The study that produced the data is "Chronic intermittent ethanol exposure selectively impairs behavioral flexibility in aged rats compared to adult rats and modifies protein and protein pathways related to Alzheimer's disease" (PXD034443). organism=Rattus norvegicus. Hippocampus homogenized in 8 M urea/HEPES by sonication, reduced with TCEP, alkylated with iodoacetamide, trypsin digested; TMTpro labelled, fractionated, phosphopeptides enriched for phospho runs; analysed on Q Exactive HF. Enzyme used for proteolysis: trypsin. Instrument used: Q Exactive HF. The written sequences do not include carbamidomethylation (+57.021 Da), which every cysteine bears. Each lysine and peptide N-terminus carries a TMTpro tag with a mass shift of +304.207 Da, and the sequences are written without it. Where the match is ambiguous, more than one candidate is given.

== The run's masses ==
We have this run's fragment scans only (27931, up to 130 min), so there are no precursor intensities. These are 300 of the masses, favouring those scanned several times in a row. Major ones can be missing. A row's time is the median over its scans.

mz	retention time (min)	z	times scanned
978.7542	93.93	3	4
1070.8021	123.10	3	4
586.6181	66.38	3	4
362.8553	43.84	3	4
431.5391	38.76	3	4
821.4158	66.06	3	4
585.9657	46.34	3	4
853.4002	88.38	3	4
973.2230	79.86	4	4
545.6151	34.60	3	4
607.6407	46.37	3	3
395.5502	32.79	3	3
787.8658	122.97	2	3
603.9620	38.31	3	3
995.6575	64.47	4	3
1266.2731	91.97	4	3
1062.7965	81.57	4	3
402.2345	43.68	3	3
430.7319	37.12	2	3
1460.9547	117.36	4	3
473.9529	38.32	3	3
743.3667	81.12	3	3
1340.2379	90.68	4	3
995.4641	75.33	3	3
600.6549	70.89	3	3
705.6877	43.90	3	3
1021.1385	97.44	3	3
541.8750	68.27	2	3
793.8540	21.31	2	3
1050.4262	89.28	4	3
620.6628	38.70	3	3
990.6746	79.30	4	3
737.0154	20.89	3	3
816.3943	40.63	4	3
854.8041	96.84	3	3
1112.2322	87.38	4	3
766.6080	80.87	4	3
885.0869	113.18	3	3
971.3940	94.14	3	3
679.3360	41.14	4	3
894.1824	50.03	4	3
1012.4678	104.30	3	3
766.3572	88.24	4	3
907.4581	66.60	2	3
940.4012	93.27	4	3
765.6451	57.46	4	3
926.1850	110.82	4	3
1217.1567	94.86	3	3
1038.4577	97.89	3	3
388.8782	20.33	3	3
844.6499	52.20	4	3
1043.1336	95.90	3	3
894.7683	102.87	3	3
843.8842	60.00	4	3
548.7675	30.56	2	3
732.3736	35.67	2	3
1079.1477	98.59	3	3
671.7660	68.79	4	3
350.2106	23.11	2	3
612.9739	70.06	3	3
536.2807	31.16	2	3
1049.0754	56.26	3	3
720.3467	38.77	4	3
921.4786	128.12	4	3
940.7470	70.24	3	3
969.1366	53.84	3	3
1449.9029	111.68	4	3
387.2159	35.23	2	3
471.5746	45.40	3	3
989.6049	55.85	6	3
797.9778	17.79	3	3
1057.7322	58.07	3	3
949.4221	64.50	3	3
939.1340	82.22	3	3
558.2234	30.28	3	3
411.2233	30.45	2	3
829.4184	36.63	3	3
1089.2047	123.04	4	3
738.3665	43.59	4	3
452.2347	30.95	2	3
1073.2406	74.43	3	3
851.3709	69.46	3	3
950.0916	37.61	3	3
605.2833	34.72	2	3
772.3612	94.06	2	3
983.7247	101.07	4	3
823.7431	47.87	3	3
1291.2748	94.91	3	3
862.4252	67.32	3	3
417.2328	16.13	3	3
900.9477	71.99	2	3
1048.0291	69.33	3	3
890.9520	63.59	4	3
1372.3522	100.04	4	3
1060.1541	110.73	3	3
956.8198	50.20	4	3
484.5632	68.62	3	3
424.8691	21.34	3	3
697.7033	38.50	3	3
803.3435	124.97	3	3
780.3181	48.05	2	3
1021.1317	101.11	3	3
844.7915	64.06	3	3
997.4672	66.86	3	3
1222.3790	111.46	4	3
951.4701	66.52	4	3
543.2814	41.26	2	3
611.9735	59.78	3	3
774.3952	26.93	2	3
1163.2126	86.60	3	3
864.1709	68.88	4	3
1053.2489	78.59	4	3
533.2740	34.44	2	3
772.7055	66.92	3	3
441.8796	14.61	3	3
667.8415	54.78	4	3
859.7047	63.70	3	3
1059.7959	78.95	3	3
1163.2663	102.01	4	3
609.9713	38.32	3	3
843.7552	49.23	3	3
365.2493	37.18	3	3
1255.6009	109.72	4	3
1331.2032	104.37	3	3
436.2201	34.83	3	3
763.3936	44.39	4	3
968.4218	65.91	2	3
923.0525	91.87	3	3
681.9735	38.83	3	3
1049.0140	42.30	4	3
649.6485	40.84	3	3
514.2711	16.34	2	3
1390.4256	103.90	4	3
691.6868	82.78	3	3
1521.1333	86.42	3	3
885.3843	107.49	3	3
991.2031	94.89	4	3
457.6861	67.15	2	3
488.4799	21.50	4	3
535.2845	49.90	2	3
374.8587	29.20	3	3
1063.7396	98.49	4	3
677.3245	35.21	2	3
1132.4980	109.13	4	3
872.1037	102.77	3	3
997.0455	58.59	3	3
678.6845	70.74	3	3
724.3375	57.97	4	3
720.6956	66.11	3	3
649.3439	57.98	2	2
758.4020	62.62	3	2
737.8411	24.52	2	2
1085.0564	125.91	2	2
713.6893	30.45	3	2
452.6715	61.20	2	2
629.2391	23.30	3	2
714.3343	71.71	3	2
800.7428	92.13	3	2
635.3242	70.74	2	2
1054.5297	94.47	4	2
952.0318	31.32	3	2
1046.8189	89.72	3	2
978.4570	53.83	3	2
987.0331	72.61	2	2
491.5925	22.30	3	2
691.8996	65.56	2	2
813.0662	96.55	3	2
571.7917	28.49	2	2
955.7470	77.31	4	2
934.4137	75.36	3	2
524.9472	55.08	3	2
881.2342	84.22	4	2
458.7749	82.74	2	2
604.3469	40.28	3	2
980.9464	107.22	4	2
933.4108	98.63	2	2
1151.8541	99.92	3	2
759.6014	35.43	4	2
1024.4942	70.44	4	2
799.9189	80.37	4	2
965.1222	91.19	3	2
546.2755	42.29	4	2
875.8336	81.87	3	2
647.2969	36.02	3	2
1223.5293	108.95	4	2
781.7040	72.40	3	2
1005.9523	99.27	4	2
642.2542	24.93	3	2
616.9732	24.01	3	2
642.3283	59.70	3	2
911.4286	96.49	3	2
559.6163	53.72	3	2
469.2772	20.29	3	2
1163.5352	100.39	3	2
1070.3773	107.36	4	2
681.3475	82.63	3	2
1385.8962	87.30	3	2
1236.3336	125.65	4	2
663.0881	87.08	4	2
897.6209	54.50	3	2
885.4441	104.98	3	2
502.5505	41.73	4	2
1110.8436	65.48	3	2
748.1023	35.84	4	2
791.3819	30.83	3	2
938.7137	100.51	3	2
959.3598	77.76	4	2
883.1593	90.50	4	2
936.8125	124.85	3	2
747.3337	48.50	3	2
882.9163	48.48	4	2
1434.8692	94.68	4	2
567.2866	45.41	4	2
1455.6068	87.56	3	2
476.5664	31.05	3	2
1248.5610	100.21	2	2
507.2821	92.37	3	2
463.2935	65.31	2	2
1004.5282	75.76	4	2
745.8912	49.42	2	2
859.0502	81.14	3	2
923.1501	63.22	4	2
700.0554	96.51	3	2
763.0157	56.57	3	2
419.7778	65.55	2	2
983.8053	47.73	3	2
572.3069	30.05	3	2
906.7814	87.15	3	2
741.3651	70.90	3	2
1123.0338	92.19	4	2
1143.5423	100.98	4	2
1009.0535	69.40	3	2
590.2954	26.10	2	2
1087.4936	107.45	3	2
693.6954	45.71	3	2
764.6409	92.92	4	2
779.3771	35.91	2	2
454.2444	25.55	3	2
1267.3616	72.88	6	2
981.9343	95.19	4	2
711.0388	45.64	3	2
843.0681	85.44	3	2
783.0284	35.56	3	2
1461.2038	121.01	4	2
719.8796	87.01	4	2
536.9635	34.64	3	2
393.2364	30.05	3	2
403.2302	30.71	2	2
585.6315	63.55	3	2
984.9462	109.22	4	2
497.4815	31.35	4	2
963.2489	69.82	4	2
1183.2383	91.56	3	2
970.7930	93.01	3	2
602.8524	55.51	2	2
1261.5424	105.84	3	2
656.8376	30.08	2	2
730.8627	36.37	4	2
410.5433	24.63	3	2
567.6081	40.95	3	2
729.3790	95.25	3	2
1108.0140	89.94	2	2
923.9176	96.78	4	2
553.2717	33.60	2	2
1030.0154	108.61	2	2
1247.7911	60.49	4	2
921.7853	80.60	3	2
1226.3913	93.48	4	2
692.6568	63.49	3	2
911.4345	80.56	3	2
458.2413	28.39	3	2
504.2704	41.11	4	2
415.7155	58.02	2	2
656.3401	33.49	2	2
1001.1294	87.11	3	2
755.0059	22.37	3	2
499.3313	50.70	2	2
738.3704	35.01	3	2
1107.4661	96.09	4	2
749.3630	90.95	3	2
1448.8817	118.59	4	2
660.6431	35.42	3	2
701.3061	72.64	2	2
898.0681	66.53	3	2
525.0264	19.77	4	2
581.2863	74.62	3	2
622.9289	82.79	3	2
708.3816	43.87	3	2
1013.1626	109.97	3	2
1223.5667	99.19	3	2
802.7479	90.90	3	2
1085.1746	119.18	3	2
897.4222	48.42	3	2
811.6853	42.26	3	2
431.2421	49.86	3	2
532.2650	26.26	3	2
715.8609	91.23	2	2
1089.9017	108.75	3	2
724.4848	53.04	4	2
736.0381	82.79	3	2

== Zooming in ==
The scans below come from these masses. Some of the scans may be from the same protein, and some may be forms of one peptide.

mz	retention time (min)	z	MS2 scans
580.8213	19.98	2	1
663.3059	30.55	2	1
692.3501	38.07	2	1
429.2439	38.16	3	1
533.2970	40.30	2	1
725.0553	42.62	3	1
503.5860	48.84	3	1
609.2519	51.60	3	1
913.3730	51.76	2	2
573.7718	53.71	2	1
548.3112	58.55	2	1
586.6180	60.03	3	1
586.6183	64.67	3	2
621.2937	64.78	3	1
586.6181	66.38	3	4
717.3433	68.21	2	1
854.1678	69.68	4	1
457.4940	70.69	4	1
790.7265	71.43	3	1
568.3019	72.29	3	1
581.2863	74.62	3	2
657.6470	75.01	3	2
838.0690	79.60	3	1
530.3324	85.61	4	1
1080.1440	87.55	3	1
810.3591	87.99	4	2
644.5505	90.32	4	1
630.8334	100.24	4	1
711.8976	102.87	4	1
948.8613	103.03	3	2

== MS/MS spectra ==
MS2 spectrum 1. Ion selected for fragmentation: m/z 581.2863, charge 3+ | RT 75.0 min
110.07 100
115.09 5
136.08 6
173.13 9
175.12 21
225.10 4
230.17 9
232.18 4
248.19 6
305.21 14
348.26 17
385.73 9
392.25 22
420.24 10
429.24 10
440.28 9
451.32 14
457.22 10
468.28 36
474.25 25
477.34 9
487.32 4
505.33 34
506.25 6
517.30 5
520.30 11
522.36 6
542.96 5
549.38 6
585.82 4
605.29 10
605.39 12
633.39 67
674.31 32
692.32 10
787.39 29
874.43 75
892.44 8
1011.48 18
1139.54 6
Peptide candidates: {"SIQHSIS(ph)MPAMR": 0.90, "SIQHS(ph)ISMPAMR": 0.10}
These differ only in where the modification sits.
Protein: Tumor protein D52 (Tpd52, A0ABK0LBP7)
Matched peaks (best match): 110.07 (immonium H) | 175.12 (y1) | 225.10 (internal-HS) | 305.21 (whole tag) | 385.73 (b4++) | 392.25 (b1) | 420.24 (b5-H2O++) | 429.24 (b5++) | 457.22 (y4-NH3) | 474.25 (y4) | 477.34 (a2) | 487.32 (b2-H2O) | 505.33 (b2) | 506.25 (y9-H3PO4++) | 520.30 (b7-H3PO4++) | 585.82 (b8-H3PO4++) | 605.29 (y5) | 605.39 (a3) | 633.39 (b3) | 674.31 (y6-H3PO4) | 787.39 (y7-H3PO4) | 874.43 (y8-H3PO4) | 1011.48 (y9-H3PO4) | 1139.54 (y10-H3PO4)

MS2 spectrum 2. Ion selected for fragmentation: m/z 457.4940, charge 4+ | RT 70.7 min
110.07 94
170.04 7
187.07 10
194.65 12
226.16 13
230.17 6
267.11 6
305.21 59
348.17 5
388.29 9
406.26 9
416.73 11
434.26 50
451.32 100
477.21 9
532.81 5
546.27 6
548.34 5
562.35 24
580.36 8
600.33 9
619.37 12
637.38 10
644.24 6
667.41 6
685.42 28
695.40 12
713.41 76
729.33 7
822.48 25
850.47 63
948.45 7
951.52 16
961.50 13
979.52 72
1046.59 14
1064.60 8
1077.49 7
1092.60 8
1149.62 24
Peptide candidates: {"EPS(ph)LHEIGEK": 0.99}
Protein: Fibroblast growth factor 12 (Fgf12, P61150)
Matched peaks: 110.07 (immonium H) | 187.07 (internal-GE) | 226.16 (y1++) | 267.11 (internal-HE) | 305.21 (whole tag) | 406.26 (a1) | 434.26 (b1) | 451.32 (y1) | 562.35 (y2-H2O) | 580.36 (y2) | 600.33 (b3-H3PO4) | 619.37 (y3-H2O) | 637.38 (y3) | 644.24 (internal-PS(ph)LHE) | 713.41 (b4-H3PO4) | 850.47 (b5-H3PO4) | 948.45 (b5) | 979.52 (b6-H3PO4) | 1077.49 (b6) | 1092.60 (b7-H3PO4) | 1149.62 (b8-H3PO4)

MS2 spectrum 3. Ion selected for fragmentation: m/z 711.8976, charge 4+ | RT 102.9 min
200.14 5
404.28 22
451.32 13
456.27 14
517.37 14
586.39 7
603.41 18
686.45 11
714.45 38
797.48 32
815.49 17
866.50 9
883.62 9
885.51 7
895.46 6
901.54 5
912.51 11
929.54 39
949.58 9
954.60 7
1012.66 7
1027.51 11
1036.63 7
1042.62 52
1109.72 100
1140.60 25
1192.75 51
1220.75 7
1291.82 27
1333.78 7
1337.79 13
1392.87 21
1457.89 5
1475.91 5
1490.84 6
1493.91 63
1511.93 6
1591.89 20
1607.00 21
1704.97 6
Peptide candidates: {"VIS(ph)QTNLITTVT(ph)PEKK": 0.95}
Protein: Erythrocyte membrane protein band 4.1-like 3 (Epb41l3, A6KF70)
Matched peaks: 404.28 (b1) | 451.32 (y1) | 517.37 (b2) | 586.39 (b3-H3PO4) | 714.45 (b4-H3PO4) | 815.49 (b5-H3PO4) | 883.62 (y2) | 895.46 (b5-H2O) | 929.54 (b6-H3PO4) | 1012.66 (y3) | 1027.51 (b6) | 1042.62 (b7-H3PO4) | 1109.72 (y4) | 1140.60 (b7) | 1192.75 (y5-H3PO4) | 1291.82 (y6-H3PO4) | 1392.87 (y7-H3PO4) | 1490.84 (y7) | 1493.91 (y8-H3PO4) | 1591.89 (y8) | 1607.00 (y9-H3PO4) | 1704.97 (y9)

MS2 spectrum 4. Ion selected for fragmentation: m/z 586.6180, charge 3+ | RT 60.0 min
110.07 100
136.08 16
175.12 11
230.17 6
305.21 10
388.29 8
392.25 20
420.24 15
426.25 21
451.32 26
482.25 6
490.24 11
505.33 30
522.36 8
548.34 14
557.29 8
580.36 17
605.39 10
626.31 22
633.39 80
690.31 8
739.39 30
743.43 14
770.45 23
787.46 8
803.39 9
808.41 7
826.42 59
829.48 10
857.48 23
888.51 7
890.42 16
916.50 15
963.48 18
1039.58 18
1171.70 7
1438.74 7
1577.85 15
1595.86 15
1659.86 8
Against scan 1, the neutral mass is about 16.00 Da heavier. The peaks in common include scan 1's b1, b2, b3 and y1. Moved by the same mass: that scan's y4 to 490.24.
Peptide candidates: {"SIQHSIS(ph)MPAM(ox)R": 0.98}
Protein: Tumor protein D52 (Tpd52, A0ABK0LBP7)
Matched peaks: 110.07 (immonium H) | 175.12 (y1) | 305.21 (whole tag) | 392.25 (b1) | 420.24 (b5-H2O++) | 426.25 (y4-CH4SO) | 490.24 (y4) | 505.33 (b2) | 557.29 (y5-CH4SO) | 605.39 (a3) | 633.39 (b3) | 690.31 (y6-H3PO4) | 770.45 (b4) | 803.39 (y7-H3PO4) | 829.48 (a5) | 857.48 (b5) | 890.42 (y8-H3PO4) | 1039.58 (b7-H3PO4)

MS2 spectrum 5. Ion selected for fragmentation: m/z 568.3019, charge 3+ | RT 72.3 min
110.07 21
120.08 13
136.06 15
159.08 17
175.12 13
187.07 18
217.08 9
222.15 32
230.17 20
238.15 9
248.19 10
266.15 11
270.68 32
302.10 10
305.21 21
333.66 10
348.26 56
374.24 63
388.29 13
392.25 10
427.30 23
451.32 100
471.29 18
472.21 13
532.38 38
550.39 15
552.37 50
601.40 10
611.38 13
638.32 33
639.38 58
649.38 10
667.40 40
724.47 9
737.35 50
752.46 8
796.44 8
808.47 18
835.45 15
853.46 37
Peptide candidates: {"S(ph)PPAIGEDTK": 0.99}
Protein: Serine/threonine-protein kinase 11-interacting protein (Stk11ip, A0A8I6AVQ2)
Matched peaks: 159.08 (internal-GE-CO) | 187.07 (internal-GE) | 217.08 (internal-DT) | 266.15 (internal-PPA) | 302.10 (internal-GED) | 305.21 (whole tag) | 451.32 (y1) | 471.29 (b2-H3PO4) | 472.21 (b1) | 552.37 (y2) | 638.32 (a3) | 639.38 (b4-H3PO4) | 649.38 (y3-H2O) | 667.40 (y3) | 737.35 (b4) | 752.46 (b5-H3PO4) | 796.44 (y4) | 835.45 (y5-H2O) | 853.46 (y5)

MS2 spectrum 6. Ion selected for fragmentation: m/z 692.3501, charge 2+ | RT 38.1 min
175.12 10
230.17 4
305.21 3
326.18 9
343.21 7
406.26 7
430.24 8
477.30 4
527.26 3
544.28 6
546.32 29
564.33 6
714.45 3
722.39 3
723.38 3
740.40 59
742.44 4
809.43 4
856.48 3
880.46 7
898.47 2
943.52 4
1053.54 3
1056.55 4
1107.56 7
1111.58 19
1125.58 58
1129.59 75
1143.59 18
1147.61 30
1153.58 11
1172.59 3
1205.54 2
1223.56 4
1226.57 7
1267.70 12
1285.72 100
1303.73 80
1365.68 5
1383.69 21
Peptide candidates: {"TAS(ph)PVNSPAR": 0.99}
Protein: Fibronectin type III and SPRY domain-containing protein 1 (Fsd1, A0A9K3Y875)
Matched peaks: 175.12 (y1) | 305.21 (whole tag) | 326.18 (y3-NH3) | 343.21 (y3) | 406.26 (b1) | 430.24 (y4) | 477.30 (b2) | 527.26 (y5-NH3) | 544.28 (y5) | 546.32 (b3-H3PO4) | 722.39 (y7-H2O) | 723.38 (y7-NH3) | 740.40 (y7) | 742.44 (b5-H3PO4) | 809.43 (y8-H3PO4) | 856.48 (b6-H3PO4) | 880.46 (y9-H3PO4) | 943.52 (b7-H3PO4) | 1383.69 (precursor)

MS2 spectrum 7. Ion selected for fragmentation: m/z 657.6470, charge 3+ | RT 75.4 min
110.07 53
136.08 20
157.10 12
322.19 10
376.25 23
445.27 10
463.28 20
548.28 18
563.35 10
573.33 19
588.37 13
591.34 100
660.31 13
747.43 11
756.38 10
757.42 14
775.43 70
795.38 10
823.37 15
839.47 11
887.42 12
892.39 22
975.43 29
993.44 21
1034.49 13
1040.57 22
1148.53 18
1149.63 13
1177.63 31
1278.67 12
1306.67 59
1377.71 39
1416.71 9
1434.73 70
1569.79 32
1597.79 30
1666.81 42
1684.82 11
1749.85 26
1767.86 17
Peptide candidates: {"TS(ph)IHNFMAHPEFR": 0.55, "T(ph)SIHNFMAHPEFR": 0.45}
These differ only in where the modification sits.
Protein: Plasma membrane calcium-transporting ATPase 2 (Atp2b2, P11506)
Matched peaks (best match): 110.07 (immonium H) | 322.19 (y2) | 548.28 (y4) | 588.37 (b3-H3PO4) | 756.38 (y6) | 839.47 (b5-H3PO4) | 887.42 (y7) | 1034.49 (y8) | 1148.53 (y9)

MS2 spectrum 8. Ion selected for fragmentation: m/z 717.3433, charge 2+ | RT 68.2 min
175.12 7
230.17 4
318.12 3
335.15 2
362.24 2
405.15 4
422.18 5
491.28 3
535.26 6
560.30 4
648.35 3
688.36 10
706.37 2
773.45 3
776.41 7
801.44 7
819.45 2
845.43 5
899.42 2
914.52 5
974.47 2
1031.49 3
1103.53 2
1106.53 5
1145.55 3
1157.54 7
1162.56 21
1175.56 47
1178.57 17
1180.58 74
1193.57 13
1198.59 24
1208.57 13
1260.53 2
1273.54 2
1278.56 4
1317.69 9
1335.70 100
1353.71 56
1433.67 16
Peptide candidates: {"GES(ph)QILSCR": 0.99}
Protein: Urea transporter 1 (Slc14a1, A0A8I5ZWN6)
Matched peaks: 175.12 (y1) | 318.12 (y2-NH3) | 335.15 (y2) | 362.24 (b1) | 405.15 (y3-NH3) | 422.18 (y3) | 491.28 (b2) | 535.26 (y4) | 560.30 (b3-H3PO4) | 648.35 (y5) | 688.36 (b4-H3PO4) | 776.41 (y6) | 801.44 (b5-H3PO4) | 845.43 (y7-H3PO4) | 899.42 (b5) | 914.52 (b6-H3PO4) | 974.47 (y8-H3PO4) | 1433.67 (precursor)

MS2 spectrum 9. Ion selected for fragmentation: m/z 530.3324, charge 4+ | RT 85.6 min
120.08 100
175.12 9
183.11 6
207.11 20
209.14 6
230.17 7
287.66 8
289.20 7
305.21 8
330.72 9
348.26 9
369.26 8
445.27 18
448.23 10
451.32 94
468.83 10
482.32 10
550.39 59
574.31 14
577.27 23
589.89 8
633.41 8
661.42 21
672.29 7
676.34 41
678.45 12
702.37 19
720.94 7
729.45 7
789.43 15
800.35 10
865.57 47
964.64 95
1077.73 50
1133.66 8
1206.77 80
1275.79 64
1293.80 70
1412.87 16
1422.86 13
Peptide candidates: {"KQVLESFQVK": 0.99}
Protein: CD9 antigen (Cd9, P40241)
Matched peaks: 120.08 (immonium F) | 305.21 (whole tag) | 369.26 (b1++) | 451.32 (y1) | 550.39 (y2) | 661.42 (y3-NH3) | 678.45 (y3) | 720.94 (b7++) | 865.57 (b2) | 964.64 (b3) | 1077.73 (b4) | 1206.77 (b5) | 1275.79 (b6-H2O) | 1293.80 (b6) | 1422.86 (b7-H2O)

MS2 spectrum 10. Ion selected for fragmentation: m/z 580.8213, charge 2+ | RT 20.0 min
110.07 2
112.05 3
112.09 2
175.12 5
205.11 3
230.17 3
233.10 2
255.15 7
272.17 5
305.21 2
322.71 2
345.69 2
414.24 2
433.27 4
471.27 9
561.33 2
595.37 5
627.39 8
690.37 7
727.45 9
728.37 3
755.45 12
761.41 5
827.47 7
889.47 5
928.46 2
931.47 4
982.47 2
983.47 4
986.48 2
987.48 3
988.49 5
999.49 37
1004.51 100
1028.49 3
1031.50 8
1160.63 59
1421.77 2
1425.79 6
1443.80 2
Peptide candidates: {"QQEAQPR": 0.90}
Protein: Ethanolamine-phosphate cytidylyltransferase (Pcyt2, O88637)
Matched peaks: 112.09 (immonium R-NH3) | 175.12 (y1) | 255.15 (y2-NH3) | 272.17 (y2) | 305.21 (whole tag) | 433.27 (b1) | 471.27 (y4) | 561.33 (b2) | 690.37 (b3) | 728.37 (y6) | 761.41 (b4) | 889.47 (b5) | 1160.63 (precursor)

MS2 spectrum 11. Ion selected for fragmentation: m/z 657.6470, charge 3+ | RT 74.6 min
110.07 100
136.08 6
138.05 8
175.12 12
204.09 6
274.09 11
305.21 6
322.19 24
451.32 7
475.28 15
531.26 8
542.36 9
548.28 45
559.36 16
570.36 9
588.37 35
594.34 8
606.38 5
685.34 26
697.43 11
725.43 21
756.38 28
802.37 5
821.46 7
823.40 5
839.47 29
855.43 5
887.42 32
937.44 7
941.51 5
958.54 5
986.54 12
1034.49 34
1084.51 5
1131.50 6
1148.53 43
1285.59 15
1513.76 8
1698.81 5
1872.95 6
Peptide candidates: {"TS(ph)IHNFMAHPEFR": 0.65, "T(ph)SIHNFMAHPEFR": 0.30}
These differ only in where the modification sits.
Protein: Plasma membrane calcium-transporting ATPase 2 (Atp2b2, P11506)
Matched peaks (best match): 110.07 (immonium H) | 175.12 (y1) | 305.21 (whole tag) | 322.19 (y2) | 475.28 (b2-H3PO4) | 531.26 (y4-NH3) | 548.28 (y4) | 588.37 (b3-H3PO4) | 685.34 (y5) | 725.43 (b4-H3PO4) | 756.38 (y6) | 823.40 (b4) | 839.47 (b5-H3PO4) | 887.42 (y7) | 937.44 (b5) | 986.54 (b6-H3PO4) | 1034.49 (y8) | 1084.51 (b6) | 1131.50 (y9-NH3) | 1148.53 (y9) | 1285.59 (y10)

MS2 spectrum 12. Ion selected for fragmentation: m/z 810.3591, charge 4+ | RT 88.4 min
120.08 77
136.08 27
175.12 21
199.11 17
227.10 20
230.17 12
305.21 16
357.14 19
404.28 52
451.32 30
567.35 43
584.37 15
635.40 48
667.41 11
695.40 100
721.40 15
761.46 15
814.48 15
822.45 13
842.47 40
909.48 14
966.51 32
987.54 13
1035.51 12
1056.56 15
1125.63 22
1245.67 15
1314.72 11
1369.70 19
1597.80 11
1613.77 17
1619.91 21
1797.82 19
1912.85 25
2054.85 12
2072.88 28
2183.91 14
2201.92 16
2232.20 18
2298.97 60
Peptide candidates: {"VYQFPECDS(ph)DEDEDFKQQDR": 0.99}
Protein: Septin-5 (Septin5, Q9JJM9)
Matched peaks: 120.08 (immonium F) | 136.08 (immonium Y) | 175.12 (y1) | 199.11 (internal-PE-CO) | 227.10 (internal-PE) | 305.21 (whole tag) | 404.28 (b1) | 567.35 (b2) | 667.41 (a3) | 695.40 (b3) | 814.48 (a4) | 842.47 (b4) | 1125.63 (y6) | 1369.70 (y8) | 1613.77 (y10) | 1797.82 (y12-H3PO4) | 1912.85 (y13-H3PO4) | 2072.88 (y14-H3PO4) | 2201.92 (y15-H3PO4) | 2298.97 (y16-H3PO4)

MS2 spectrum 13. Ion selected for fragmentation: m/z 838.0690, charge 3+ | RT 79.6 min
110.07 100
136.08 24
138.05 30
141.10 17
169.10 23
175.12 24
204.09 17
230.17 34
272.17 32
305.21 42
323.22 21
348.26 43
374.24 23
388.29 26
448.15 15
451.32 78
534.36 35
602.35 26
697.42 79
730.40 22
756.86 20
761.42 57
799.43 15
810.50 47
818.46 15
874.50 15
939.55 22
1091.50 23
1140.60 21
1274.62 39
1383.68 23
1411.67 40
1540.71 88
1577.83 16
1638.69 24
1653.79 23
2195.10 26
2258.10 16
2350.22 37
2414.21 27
Peptide candidates: {"S(ph)LDGASVN(deam)ENHEIYM(ox)K": 0.60, "S(ph)LDGASVNEN(deam)HEIYM(ox)K": 0.30}
Protein: Erythrocyte membrane protein band 4.1-like 3 (Epb41l3, A6KF70)
Matched peaks (best match): 110.07 (immonium H) | 136.08 (immonium Y) | 305.21 (whole tag) | 451.32 (y1) | 534.36 (y2-CH4SO) | 602.35 (b3-H3PO4) | 697.42 (y3-CH4SO) | 730.40 (b5-H3PO4) | 761.42 (y3) | 810.50 (y4-CH4SO) | 874.50 (y4) | 939.55 (y5-CH4SO) | 1140.60 (y6) | 1274.62 (b10-H3PO4) | 1383.68 (y8) | 1411.67 (b11-H3PO4) | 1540.71 (b12-H3PO4) | 1638.69 (b12) | 1653.79 (b13-H3PO4)

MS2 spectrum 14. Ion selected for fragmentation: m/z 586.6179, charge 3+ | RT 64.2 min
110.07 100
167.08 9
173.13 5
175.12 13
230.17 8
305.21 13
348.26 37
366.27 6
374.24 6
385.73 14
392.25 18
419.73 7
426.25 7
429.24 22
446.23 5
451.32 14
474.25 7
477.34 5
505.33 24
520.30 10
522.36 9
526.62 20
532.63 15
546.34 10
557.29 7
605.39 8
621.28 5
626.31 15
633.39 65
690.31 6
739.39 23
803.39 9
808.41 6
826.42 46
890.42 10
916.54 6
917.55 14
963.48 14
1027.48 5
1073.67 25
The same precursor as scan 4, but 4 min later. A modification may sit on another residue here, which would move the fragments between the two sites. Recurring here: that scan's b1, b2, b3 and y1.
Peptide candidates: {"SIQHSIS(ph)M(ox)PAMR": 0.90, "SIQHSIS(ph)MPAM(ox)R": 0.05}
These differ only in where the modification sits.
Protein: Tumor protein D52 (Tpd52, A0ABK0LBP7)
Matched peaks (best match): 110.07 (immonium H) | 175.12 (y1) | 305.21 (whole tag) | 385.73 (b4++) | 392.25 (b1) | 429.24 (b5++) | 474.25 (y4) | 477.34 (a2) | 505.33 (b2) | 520.30 (b7-H3PO4++) | 557.29 (y5-CH4SO) | 605.39 (a3) | 621.28 (y5) | 633.39 (b3) | 690.31 (y6-H3PO4) | 803.39 (y7-H3PO4) | 890.42 (y8-H3PO4) | 1027.48 (y9-H3PO4)

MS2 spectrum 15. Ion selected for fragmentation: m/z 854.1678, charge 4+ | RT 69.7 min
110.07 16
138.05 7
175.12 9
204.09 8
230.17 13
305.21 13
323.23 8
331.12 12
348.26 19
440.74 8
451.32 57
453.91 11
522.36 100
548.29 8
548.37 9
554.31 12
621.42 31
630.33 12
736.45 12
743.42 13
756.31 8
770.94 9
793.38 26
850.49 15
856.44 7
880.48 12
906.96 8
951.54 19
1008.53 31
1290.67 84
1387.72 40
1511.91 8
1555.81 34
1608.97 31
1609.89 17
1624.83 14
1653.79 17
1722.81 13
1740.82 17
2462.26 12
Peptide candidates: {"GMHIHQVGGS(ph)PPASSTSSCSLTNDVAK": 0.75, "none of these": 0.25}
Protein: Regulatory associated protein of MTOR, complex 1 (Rptor, D3ZDU2), if the peptide is right
Matched peaks: 110.07 (immonium H) | 305.21 (whole tag) | 331.12 (internal-TND) | 440.74 (b5++) | 451.32 (y1) | 522.36 (y2) | 554.31 (b7++) | 621.42 (y3) | 630.33 (b3) | 736.45 (y4) | 743.42 (b4) | 850.49 (y5) | 880.48 (b5) | 951.54 (y6) | 1008.53 (b6) | 1290.67 (b10-H3PO4) | 1387.72 (b11-H3PO4) | 1555.81 (b13-H3PO4) | 1653.79 (b13) | 1722.81 (b14-H2O) | 1740.82 (b14)

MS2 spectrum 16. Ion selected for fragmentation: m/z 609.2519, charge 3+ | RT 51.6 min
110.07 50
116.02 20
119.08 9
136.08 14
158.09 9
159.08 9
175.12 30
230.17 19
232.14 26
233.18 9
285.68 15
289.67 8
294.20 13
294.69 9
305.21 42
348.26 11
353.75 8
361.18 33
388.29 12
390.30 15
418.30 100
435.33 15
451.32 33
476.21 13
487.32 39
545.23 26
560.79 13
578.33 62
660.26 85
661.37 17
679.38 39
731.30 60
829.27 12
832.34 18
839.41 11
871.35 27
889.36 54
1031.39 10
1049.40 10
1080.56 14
Peptide candidates: {"LCTCGTADS(ph)DEGR": 0.99}
Protein: Proton myo-inositol cotransporter (Slc2a13, Q921A2)
Matched peaks: 158.09 (y1-NH3) | 159.08 (internal-GT) | 175.12 (y1) | 232.14 (y2) | 305.21 (whole tag) | 361.18 (y3) | 390.30 (a1) | 418.30 (b1) | 476.21 (y4) | 545.23 (y5-H3PO4) | 578.33 (b2) | 660.26 (y6-H3PO4) | 661.37 (b3-H2O) | 679.38 (b3) | 731.30 (y7-H3PO4) | 829.27 (y7) | 832.34 (y8-H3PO4) | 839.41 (b4) | 889.36 (y9-H3PO4) | 1049.40 (y10-H3PO4)

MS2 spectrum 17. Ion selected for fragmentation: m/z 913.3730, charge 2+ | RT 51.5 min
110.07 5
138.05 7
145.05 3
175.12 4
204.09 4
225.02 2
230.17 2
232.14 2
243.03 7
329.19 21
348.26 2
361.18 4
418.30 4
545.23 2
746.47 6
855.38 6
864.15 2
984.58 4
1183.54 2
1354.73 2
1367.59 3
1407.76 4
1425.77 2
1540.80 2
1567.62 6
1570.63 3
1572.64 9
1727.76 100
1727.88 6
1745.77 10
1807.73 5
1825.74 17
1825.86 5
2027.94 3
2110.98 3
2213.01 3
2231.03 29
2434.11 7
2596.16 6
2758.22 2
The same neutral mass as scan 16, in a different charge state and at about the same time. Recurring here: that scan's b1, y1, y2 and y3.
Peptide candidates: {"LCTCGTADS(ph)DEGR": 0.90}
Protein: Proton myo-inositol cotransporter (Slc2a13, Q921A2)
Matched peaks: 175.12 (y1) | 232.14 (y2) | 361.18 (y3) | 418.30 (b1) | 545.23 (y5-H3PO4) | 1183.54 (b8) | 1367.59 (b10-H3PO4) | 1825.74 (precursor)

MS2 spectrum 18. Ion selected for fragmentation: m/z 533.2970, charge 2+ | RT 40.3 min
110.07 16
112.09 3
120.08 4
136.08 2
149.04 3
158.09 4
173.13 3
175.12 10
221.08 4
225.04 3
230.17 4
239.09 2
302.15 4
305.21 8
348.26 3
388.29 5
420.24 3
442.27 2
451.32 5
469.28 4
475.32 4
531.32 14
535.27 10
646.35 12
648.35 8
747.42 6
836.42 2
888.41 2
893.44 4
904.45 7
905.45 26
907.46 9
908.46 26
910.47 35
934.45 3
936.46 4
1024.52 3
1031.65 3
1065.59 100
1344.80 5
Peptide candidates: {"DDIVSGR": 0.99}
Protein: Erythrocyte membrane protein band 4.1-like 3 (Epb41l3, A6KF70)
Matched peaks: 112.09 (immonium R-NH3) | 158.09 (y1-NH3) | 175.12 (y1) | 302.15 (y3-NH3) | 305.21 (whole tag) | 420.24 (b1) | 531.32 (y5) | 535.27 (b2) | 646.35 (y6) | 648.35 (b3) | 747.42 (b4) | 1065.59 (precursor)

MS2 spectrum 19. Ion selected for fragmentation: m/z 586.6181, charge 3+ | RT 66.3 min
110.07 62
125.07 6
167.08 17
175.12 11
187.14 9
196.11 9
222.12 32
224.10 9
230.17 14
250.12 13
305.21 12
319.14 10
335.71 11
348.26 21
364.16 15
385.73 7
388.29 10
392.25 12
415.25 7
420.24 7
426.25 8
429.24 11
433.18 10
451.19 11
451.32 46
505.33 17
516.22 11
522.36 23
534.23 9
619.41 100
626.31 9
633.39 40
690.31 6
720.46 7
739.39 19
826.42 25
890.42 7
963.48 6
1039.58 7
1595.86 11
Same precursor as scan 4, but 6 min later. Recurring here: that scan's b1, b2, b3 and y1.
Peptide candidates: {"SIQHSIS(ph)MPAM(ox)R": 0.55, "SIQHSIS(ph)M(ox)PAMR": 0.25, "SIQHS(ph)ISMPAM(ox)R": 0.20}
These differ only in where the modification sits.
Protein: Tumor protein D52 (Tpd52, A0ABK0LBP7)
Matched peaks (best match): 110.07 (immonium H) | 175.12 (y1) | 305.21 (whole tag) | 385.73 (b4++) | 392.25 (b1) | 420.24 (b5-H2O++) | 426.25 (y4-CH4SO) | 429.24 (b5++) | 505.33 (b2) | 633.39 (b3) | 690.31 (y6-H3PO4) | 890.42 (y8-H3PO4) | 1039.58 (b7-H3PO4)

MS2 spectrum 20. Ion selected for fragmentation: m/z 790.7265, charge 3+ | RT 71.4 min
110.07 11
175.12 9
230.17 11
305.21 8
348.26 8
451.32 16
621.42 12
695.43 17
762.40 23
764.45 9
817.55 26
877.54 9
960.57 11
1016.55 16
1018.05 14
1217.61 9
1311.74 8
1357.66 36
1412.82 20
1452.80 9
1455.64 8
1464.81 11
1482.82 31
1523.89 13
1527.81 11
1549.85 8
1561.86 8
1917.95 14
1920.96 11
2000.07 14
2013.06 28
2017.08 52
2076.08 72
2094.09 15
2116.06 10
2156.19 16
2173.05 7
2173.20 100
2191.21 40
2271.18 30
Peptide candidates: {"STEAS(ph)PSRDAS(ph)PVGLK": 0.65, "S(ph)TEASPSRDAS(ph)PVGLK": 0.10, "ST(ph)EASPSRDAS(ph)PVGLK": 0.10, "none of these": 0.15}
These differ only in where the modification sits.
Protein: Voltage-dependent calcium channel gamma-4 subunit (Cacng4, Q8VHW9)
Matched peaks (best match): 305.21 (whole tag) | 451.32 (y1) | 621.42 (y3) | 762.40 (b5-H3PO4) | 817.55 (y5) | 1217.61 (b9-H3PO4) | 1412.82 (y11-H3PO4) | 1455.64 (b11-H3PO4)

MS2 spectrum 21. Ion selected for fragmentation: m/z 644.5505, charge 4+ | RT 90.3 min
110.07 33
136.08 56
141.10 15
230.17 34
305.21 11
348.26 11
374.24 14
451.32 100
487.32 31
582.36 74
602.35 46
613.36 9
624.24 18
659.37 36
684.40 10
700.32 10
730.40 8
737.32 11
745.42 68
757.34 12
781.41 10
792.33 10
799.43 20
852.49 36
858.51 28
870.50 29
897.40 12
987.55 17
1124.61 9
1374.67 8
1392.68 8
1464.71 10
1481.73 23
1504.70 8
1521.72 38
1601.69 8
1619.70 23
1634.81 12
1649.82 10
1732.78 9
Peptide candidates: {"S(ph)LDGAS(ph)VNENHEIYMK": 0.99}
Protein: Erythrocyte membrane protein band 4.1-like 3 (Epb41l3, A6KF70)
Matched peaks: 110.07 (immonium H) | 136.08 (immonium Y) | 305.21 (whole tag) | 451.32 (y1) | 487.32 (b2-H3PO4) | 582.36 (y2) | 602.35 (b3-H3PO4) | 659.37 (b4-H3PO4) | 700.32 (b3) | 730.40 (b5-H3PO4) | 745.42 (y3) | 757.34 (b4) | 858.51 (y4) | 897.40 (b6-H3PO4) | 987.55 (y5) | 1124.61 (y6) | 1464.71 (y9-NH3) | 1481.73 (y9) | 1619.70 (b12-H3PO4) | 1649.82 (y11-H3PO4) | 1732.78 (b13-H3PO4)

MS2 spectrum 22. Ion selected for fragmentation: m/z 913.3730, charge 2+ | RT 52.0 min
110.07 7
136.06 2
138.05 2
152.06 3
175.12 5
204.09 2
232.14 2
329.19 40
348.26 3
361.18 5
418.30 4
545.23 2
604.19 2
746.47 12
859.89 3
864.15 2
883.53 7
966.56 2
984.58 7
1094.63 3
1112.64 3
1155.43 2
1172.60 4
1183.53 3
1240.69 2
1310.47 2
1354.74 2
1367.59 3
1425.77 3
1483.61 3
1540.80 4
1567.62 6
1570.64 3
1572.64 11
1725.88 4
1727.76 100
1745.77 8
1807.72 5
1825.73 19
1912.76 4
The same precursor as scan 17 and at about the same time. The peaks in common include that scan's b1, b8, y1, y2 and y3.
Peptide candidates: {"LCTCGTADS(ph)DEGR": 0.90}
Protein: Proton myo-inositol cotransporter (Slc2a13, Q921A2)
Matched peaks: 175.12 (y1) | 232.14 (y2) | 361.18 (y3) | 418.30 (b1) | 545.23 (y5-H3PO4) | 1183.53 (b8) | 1310.47 (y12-H3PO4) | 1367.59 (b10-H3PO4) | 1825.73 (precursor)

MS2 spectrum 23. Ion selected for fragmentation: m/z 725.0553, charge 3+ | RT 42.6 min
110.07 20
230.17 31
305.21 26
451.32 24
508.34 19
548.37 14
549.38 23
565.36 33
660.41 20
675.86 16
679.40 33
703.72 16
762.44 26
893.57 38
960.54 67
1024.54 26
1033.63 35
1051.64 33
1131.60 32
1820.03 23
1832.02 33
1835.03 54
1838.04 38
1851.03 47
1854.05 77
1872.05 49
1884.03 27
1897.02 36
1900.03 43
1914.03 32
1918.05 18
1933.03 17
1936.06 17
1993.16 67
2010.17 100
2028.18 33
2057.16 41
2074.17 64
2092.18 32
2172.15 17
Peptide candidates: {"KSSGT(ph)PTM(ox)NGGK": 0.50, "KSS(ph)GTPTM(ox)NGGK": 0.25, "KS(ph)SGTPTM(ox)NGGK": 0.15}
These differ only in where the modification sits.
Protein: Fibroblast growth factor 12 (Fgf12, P61150)
Matched peaks (best match): 305.21 (whole tag) | 451.32 (y1) | 508.34 (y2) | 565.36 (y3) | 679.40 (y4) | 703.72 (precursor-CH4SO+++) | 762.44 (y5-CH4SO) | 893.57 (b3-H2O) | 960.54 (y7-CH4SO) | 1024.54 (y7) | 1051.64 (b5-H3PO4) | 1131.60 (b5-H2O)

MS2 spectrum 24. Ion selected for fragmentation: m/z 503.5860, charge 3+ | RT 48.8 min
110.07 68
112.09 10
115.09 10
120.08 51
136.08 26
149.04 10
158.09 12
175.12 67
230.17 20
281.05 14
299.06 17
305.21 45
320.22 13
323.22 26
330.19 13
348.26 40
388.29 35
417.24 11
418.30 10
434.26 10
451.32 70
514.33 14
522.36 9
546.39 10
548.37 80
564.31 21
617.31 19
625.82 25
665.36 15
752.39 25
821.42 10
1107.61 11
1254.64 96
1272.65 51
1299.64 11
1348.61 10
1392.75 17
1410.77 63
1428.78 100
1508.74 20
Peptide candidates: {"ERS(ph)STFLER": 0.99}
Protein: Electrogenic sodium bicarbonate cotransporter 1 (Slc4a4, Q9JI66)
Matched peaks: 112.09 (immonium R-NH3) | 120.08 (immonium F) | 158.09 (y1-NH3) | 175.12 (y1) | 305.21 (whole tag) | 330.19 (b3-H3PO4++) | 417.24 (y3) | 434.26 (b1) | 564.31 (y4) | 665.36 (y5) | 752.39 (y6) | 821.42 (y7-H3PO4) | 1107.61 (b7-H3PO4) | 1508.74 (precursor)

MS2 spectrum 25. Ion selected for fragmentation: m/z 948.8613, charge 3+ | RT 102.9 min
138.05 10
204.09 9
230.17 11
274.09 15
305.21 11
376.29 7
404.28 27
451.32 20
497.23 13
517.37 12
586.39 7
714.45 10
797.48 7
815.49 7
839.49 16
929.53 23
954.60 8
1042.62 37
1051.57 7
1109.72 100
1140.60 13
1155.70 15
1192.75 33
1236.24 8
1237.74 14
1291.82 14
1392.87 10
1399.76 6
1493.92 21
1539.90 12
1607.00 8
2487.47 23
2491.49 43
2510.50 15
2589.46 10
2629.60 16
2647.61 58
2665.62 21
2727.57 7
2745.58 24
Same neutral mass as scan 3, in a different charge state and at about the same time. The peaks in common include that scan's b1, b2, b7, y1 and y4.
Peptide candidates: {"VIS(ph)QTNLITTVT(ph)PEKK": 0.75, "VISQT(ph)NLITTVT(ph)PEKK": 0.20}
These differ only in where the modification sits.
Protein: Erythrocyte membrane protein band 4.1-like 3 (Epb41l3, A6KF70)
Matched peaks (best match): 305.21 (whole tag) | 376.29 (a1) | 404.28 (b1) | 451.32 (y1) | 517.37 (b2) | 586.39 (b3-H3PO4) | 714.45 (b4-H3PO4) | 815.49 (b5-H3PO4) | 929.53 (b6-H3PO4) | 1042.62 (b7-H3PO4) | 1109.72 (y4) | 1140.60 (b7) | 1155.70 (b8-H3PO4) | 1192.75 (y5-H3PO4) | 1291.82 (y6-H3PO4) | 1392.87 (y7-H3PO4) | 1493.92 (y8-H3PO4) | 1607.00 (y9-H3PO4)

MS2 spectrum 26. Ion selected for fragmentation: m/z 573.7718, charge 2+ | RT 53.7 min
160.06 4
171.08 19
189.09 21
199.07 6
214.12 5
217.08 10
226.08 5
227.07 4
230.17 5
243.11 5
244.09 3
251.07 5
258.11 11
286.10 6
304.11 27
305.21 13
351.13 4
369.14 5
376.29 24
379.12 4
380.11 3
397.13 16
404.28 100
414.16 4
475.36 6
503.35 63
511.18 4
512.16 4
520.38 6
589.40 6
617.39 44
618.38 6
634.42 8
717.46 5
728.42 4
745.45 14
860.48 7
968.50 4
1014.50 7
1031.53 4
Peptide candidates: {"VVNQDS(ph)T": 0.55, "VVNQDST(ph)": 0.40}
These differ only in where the modification sits.
Protein: Fibroblast growth factor 12 (Fgf12, P61150)
Matched peaks (best match): 189.09 (y2-H3PO4) | 214.12 (internal-VN) | 243.11 (internal-NQ) | 244.09 (internal-QD) | 304.11 (y3-H3PO4) | 305.21 (whole tag) | 376.29 (a1) | 404.28 (b1) | 475.36 (a2) | 503.35 (b2) | 589.40 (a3) | 617.39 (b3) | 717.46 (a4) | 728.42 (b4-NH3) | 745.45 (b4) | 860.48 (b5)

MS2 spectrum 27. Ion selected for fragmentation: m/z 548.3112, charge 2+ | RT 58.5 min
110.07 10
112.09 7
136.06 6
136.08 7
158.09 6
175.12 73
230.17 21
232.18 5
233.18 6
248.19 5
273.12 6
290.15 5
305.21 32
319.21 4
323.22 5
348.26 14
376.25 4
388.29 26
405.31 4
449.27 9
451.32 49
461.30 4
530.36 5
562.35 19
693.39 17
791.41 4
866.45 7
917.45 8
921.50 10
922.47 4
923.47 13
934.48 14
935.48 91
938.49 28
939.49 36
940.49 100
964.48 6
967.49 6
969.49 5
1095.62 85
Peptide candidates: {"GSIMLDR": 0.98}
Protein: Electrogenic sodium bicarbonate cotransporter 1 (Slc4a4, Q9JI66)
Matched peaks: 112.09 (immonium R-NH3) | 158.09 (y1-NH3) | 175.12 (y1) | 273.12 (y2-NH3) | 290.15 (y2) | 305.21 (whole tag) | 449.27 (b2) | 562.35 (b3) | 693.39 (b4) | 921.50 (b6)

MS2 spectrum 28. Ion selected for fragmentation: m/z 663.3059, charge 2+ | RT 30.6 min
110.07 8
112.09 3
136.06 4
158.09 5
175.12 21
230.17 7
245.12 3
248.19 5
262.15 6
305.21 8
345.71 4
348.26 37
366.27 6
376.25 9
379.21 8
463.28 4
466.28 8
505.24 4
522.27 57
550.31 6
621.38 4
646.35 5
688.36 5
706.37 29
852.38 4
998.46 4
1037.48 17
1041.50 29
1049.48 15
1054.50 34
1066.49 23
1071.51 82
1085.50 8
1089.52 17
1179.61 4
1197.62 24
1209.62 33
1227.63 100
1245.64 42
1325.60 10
Peptide candidates: {"ASSSS(ph)PYSR": 0.85, "ASSS(ph)SPYSR": 0.15}
These differ only in where the modification sits.
Protein: Voltage-dependent calcium channel gamma-4 subunit (Cacng4, Q8VHW9)
Matched peaks (best match): 112.09 (immonium R-NH3) | 158.09 (y1-NH3) | 175.12 (y1) | 245.12 (y2-NH3) | 262.15 (y2) | 305.21 (whole tag) | 348.26 (a1) | 376.25 (b1) | 463.28 (b2) | 505.24 (y4-NH3) | 522.27 (y4) | 550.31 (b3) | 706.37 (b5-H3PO4) | 852.38 (y8-H3PO4) | 1325.60 (precursor)

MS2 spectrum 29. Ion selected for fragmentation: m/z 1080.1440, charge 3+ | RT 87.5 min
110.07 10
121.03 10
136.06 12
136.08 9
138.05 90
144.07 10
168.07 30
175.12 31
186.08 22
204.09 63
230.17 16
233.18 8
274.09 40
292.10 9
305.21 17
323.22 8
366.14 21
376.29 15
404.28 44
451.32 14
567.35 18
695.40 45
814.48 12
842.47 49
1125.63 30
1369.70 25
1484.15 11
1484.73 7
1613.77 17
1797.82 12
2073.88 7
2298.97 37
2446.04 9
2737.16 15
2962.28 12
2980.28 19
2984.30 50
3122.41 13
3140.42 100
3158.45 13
The same neutral mass as scan 12, at another charge. The peaks in common include scan 12's b1, b2, b3, b4, y1, y6, y8 and y10.
Peptide candidates: {"VYQFPECDS(ph)DEDEDFKQQDR": 0.99}
Protein: Septin-5 (Septin5, Q9JJM9)
Matched peaks: 136.08 (immonium Y) | 175.12 (y1) | 305.21 (whole tag) | 376.29 (a1) | 404.28 (b1) | 567.35 (b2) | 695.40 (b3) | 814.48 (a4) | 842.47 (b4) | 1125.63 (y6) | 1369.70 (y8) | 1484.73 (y9) | 1613.77 (y10) | 1797.82 (y12-H3PO4) | 2298.97 (y16-H3PO4) | 2446.04 (y17-H3PO4) | 2737.16 (y19-H3PO4)

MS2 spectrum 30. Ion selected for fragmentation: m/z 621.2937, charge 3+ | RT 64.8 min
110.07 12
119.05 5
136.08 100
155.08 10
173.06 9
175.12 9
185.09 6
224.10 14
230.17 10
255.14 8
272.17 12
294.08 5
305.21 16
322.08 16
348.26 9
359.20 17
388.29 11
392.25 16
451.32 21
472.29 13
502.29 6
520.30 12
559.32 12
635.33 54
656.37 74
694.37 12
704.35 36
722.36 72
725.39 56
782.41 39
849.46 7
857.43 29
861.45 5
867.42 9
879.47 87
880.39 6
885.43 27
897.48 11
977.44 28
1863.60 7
Peptide candidates: {"SQDSYPGS(ph)PSLSPR": 0.99}
Protein: RAN binding protein 10 (Ranbp10, D3Z7Z5)
Matched peaks: 136.08 (immonium Y) | 155.08 (internal-PG) | 175.12 (y1) | 185.09 (internal-PS) | 255.14 (y2-NH3) | 272.17 (y2) | 305.21 (whole tag) | 322.08 (internal-PGS(ph)) | 359.20 (y3) | 392.25 (b1) | 472.29 (y4) | 502.29 (b2-H2O) | 520.30 (b2) | 559.32 (y5) | 635.33 (b3) | 656.37 (y6) | 694.37 (a4) | 704.35 (b4-H2O) | 722.36 (b4) | 725.39 (y7-H3PO4) | 782.41 (y8-H3PO4) | 857.43 (a5) | 867.42 (b5-H2O) | 879.47 (y9-H3PO4) | 880.39 (y8) | 885.43 (b5) | 977.44 (y9)

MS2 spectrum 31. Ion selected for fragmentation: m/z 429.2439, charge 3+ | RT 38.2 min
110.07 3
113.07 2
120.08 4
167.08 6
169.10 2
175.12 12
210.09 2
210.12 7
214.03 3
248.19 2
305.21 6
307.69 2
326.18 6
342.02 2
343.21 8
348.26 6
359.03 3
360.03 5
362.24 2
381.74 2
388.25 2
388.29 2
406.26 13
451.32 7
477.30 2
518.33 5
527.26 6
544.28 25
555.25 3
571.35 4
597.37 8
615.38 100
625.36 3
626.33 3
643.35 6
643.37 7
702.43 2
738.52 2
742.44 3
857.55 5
Relative to scan 6, the neutral mass is about 97.98 Da lighter. The peaks in common include that scan's b1, b2, y1, y3 and y5.
Peptide candidates: {"TAS(-h2o)PVNSPAR": 0.85, "none of these": 0.15}
Protein: Fibronectin type III and SPRY domain-containing protein 1 (Fsd1, A0A9K3Y875)
Matched peaks: 175.12 (y1) | 305.21 (whole tag) | 326.18 (y3-NH3) | 343.21 (y3) | 406.26 (b1) | 477.30 (b2) | 518.33 (a3) | 527.26 (y5-NH3) | 544.28 (y5) | 615.38 (a4) | 625.36 (b4-H2O) | 626.33 (y6-NH3) | 643.35 (y6) | 643.37 (b4) | 742.44 (b5)

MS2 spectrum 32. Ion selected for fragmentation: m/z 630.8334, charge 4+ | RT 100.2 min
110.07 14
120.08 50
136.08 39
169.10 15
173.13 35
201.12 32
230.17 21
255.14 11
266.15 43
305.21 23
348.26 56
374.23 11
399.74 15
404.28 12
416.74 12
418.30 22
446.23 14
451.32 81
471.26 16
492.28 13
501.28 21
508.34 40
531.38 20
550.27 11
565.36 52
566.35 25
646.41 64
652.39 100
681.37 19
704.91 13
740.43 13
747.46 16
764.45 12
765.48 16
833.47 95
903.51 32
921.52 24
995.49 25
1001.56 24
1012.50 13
Peptide candidates: {"ILDTSSLT(ph)QSAPASPTN(deam)K": 0.70, "none of these": 0.30}
Protein: Regulatory associated protein of MTOR, complex 1 (Rptor, D3ZDU2), if the peptide is right
Matched peaks: 305.21 (whole tag) | 418.30 (b1) | 451.32 (y1) | 501.28 (y7-H2O++) | 531.38 (b2) | 566.35 (y2) | 646.41 (b3) | 747.46 (b4) | 764.45 (y4) | 833.47 (y5-H2O) | 903.51 (b6-H2O) | 921.52 (b6) | 1001.56 (y7-H2O)

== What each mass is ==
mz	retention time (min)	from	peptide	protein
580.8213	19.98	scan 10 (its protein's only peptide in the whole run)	QQEAQPR	Pcyt2 (rests on one peptide)
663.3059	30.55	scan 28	ASSSS(ph)PYSR (site uncertain)	Cacng4
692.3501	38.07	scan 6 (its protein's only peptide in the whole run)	TAS(ph)PVNSPAR	Fsd1 (rests on one peptide)
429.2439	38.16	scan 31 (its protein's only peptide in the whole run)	TAS(-h2o)PVNSPAR	Fsd1 (rests on one peptide)
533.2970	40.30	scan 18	DDIVSGR	Epb41l3
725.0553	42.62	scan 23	KSSGT(ph)PTM(ox)NGGK (site uncertain)	Fgf12
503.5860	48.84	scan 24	ERS(ph)STFLER	Slc4a4
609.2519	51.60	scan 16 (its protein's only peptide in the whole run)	LCTCGTADS(ph)DEGR	Slc2a13 (rests on one peptide)
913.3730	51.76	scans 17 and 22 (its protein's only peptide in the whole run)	LCTCGTADS(ph)DEGR	Slc2a13 (rests on one peptide)
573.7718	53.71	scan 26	VVNQDS(ph)T (site uncertain)	Fgf12
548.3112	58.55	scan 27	GSIMLDR	Slc4a4
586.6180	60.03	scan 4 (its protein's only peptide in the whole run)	SIQHSIS(ph)MPAM(ox)R	Tpd52 (rests on one peptide)
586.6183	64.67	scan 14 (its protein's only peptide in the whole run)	SIQHSIS(ph)M(ox)PAMR (site uncertain)	Tpd52 (rests on one peptide)
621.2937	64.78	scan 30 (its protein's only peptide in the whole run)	SQDSYPGS(ph)PSLSPR	Ranbp10 (rests on one peptide)
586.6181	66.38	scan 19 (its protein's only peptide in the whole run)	SIQHSIS(ph)MPAM(ox)R (site uncertain)	Tpd52 (rests on one peptide)
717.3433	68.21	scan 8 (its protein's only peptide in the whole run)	GES(ph)QILSCR	Slc14a1 (rests on one peptide)
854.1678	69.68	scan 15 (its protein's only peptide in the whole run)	GMHIHQVGGS(ph)PPASSTSSCSLTNDVAK (uncertain)	Rptor, if the peptide is right (rests on one peptide)
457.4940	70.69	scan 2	EPS(ph)LHEIGEK	Fgf12
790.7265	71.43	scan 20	STEAS(ph)PSRDAS(ph)PVGLK (site uncertain)	Cacng4
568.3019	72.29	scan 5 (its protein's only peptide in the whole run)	S(ph)PPAIGEDTK	Stk11ip (rests on one peptide)
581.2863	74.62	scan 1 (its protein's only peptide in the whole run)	SIQHSIS(ph)MPAMR (site uncertain)	Tpd52 (rests on one peptide)
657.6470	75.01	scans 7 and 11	TS(ph)IHNFMAHPEFR (site uncertain)	Atp2b2
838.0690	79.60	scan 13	S(ph)LDGASVN(deam)ENHEIYM(ox)K (uncertain)	Epb41l3
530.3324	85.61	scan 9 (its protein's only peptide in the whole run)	KQVLESFQVK	Cd9 (rests on one peptide)
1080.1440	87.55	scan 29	VYQFPECDS(ph)DEDEDFKQQDR	Septin5
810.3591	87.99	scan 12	VYQFPECDS(ph)DEDEDFKQQDR	Septin5
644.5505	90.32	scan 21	S(ph)LDGAS(ph)VNENHEIYMK	Epb41l3
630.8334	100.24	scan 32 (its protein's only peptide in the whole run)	ILDTSSLT(ph)QSAPASPTN(deam)K (uncertain)	Rptor, if the peptide is right (rests on one peptide)
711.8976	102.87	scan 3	VIS(ph)QTNLITTVT(ph)PEKK	Epb41l3
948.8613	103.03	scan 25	VIS(ph)QTNLITTVT(ph)PEKK (site uncertain)	Epb41l3

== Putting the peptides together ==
- Scans 2, 23 and 26: 3 peptides of Fibroblast growth factor 12 (Fgf12, P61150). These scans cover residues 210-219 and 225-243 of its 243 residues.
- Scans 3, 13, 18, 21 and 25: 3 peptides of Erythrocyte membrane protein band 4.1-like 3 (Epb41l3, A6KF70). These scans cover residues 214-220, 446-461 and 479-494 of its 1105 residues.
- Scans 20 and 28: 2 peptides of Voltage-dependent calcium channel gamma-4 subunit (Cacng4, Q8VHW9). These scans cover residues 224-232 and 249-264 of its 327 residues.
- Scans 24 and 27: 2 peptides of Electrogenic sodium bicarbonate cotransporter 1 (Slc4a4, Q9JI66). These scans cover residues 168-174 and 1067-1075 of its 1079 residues.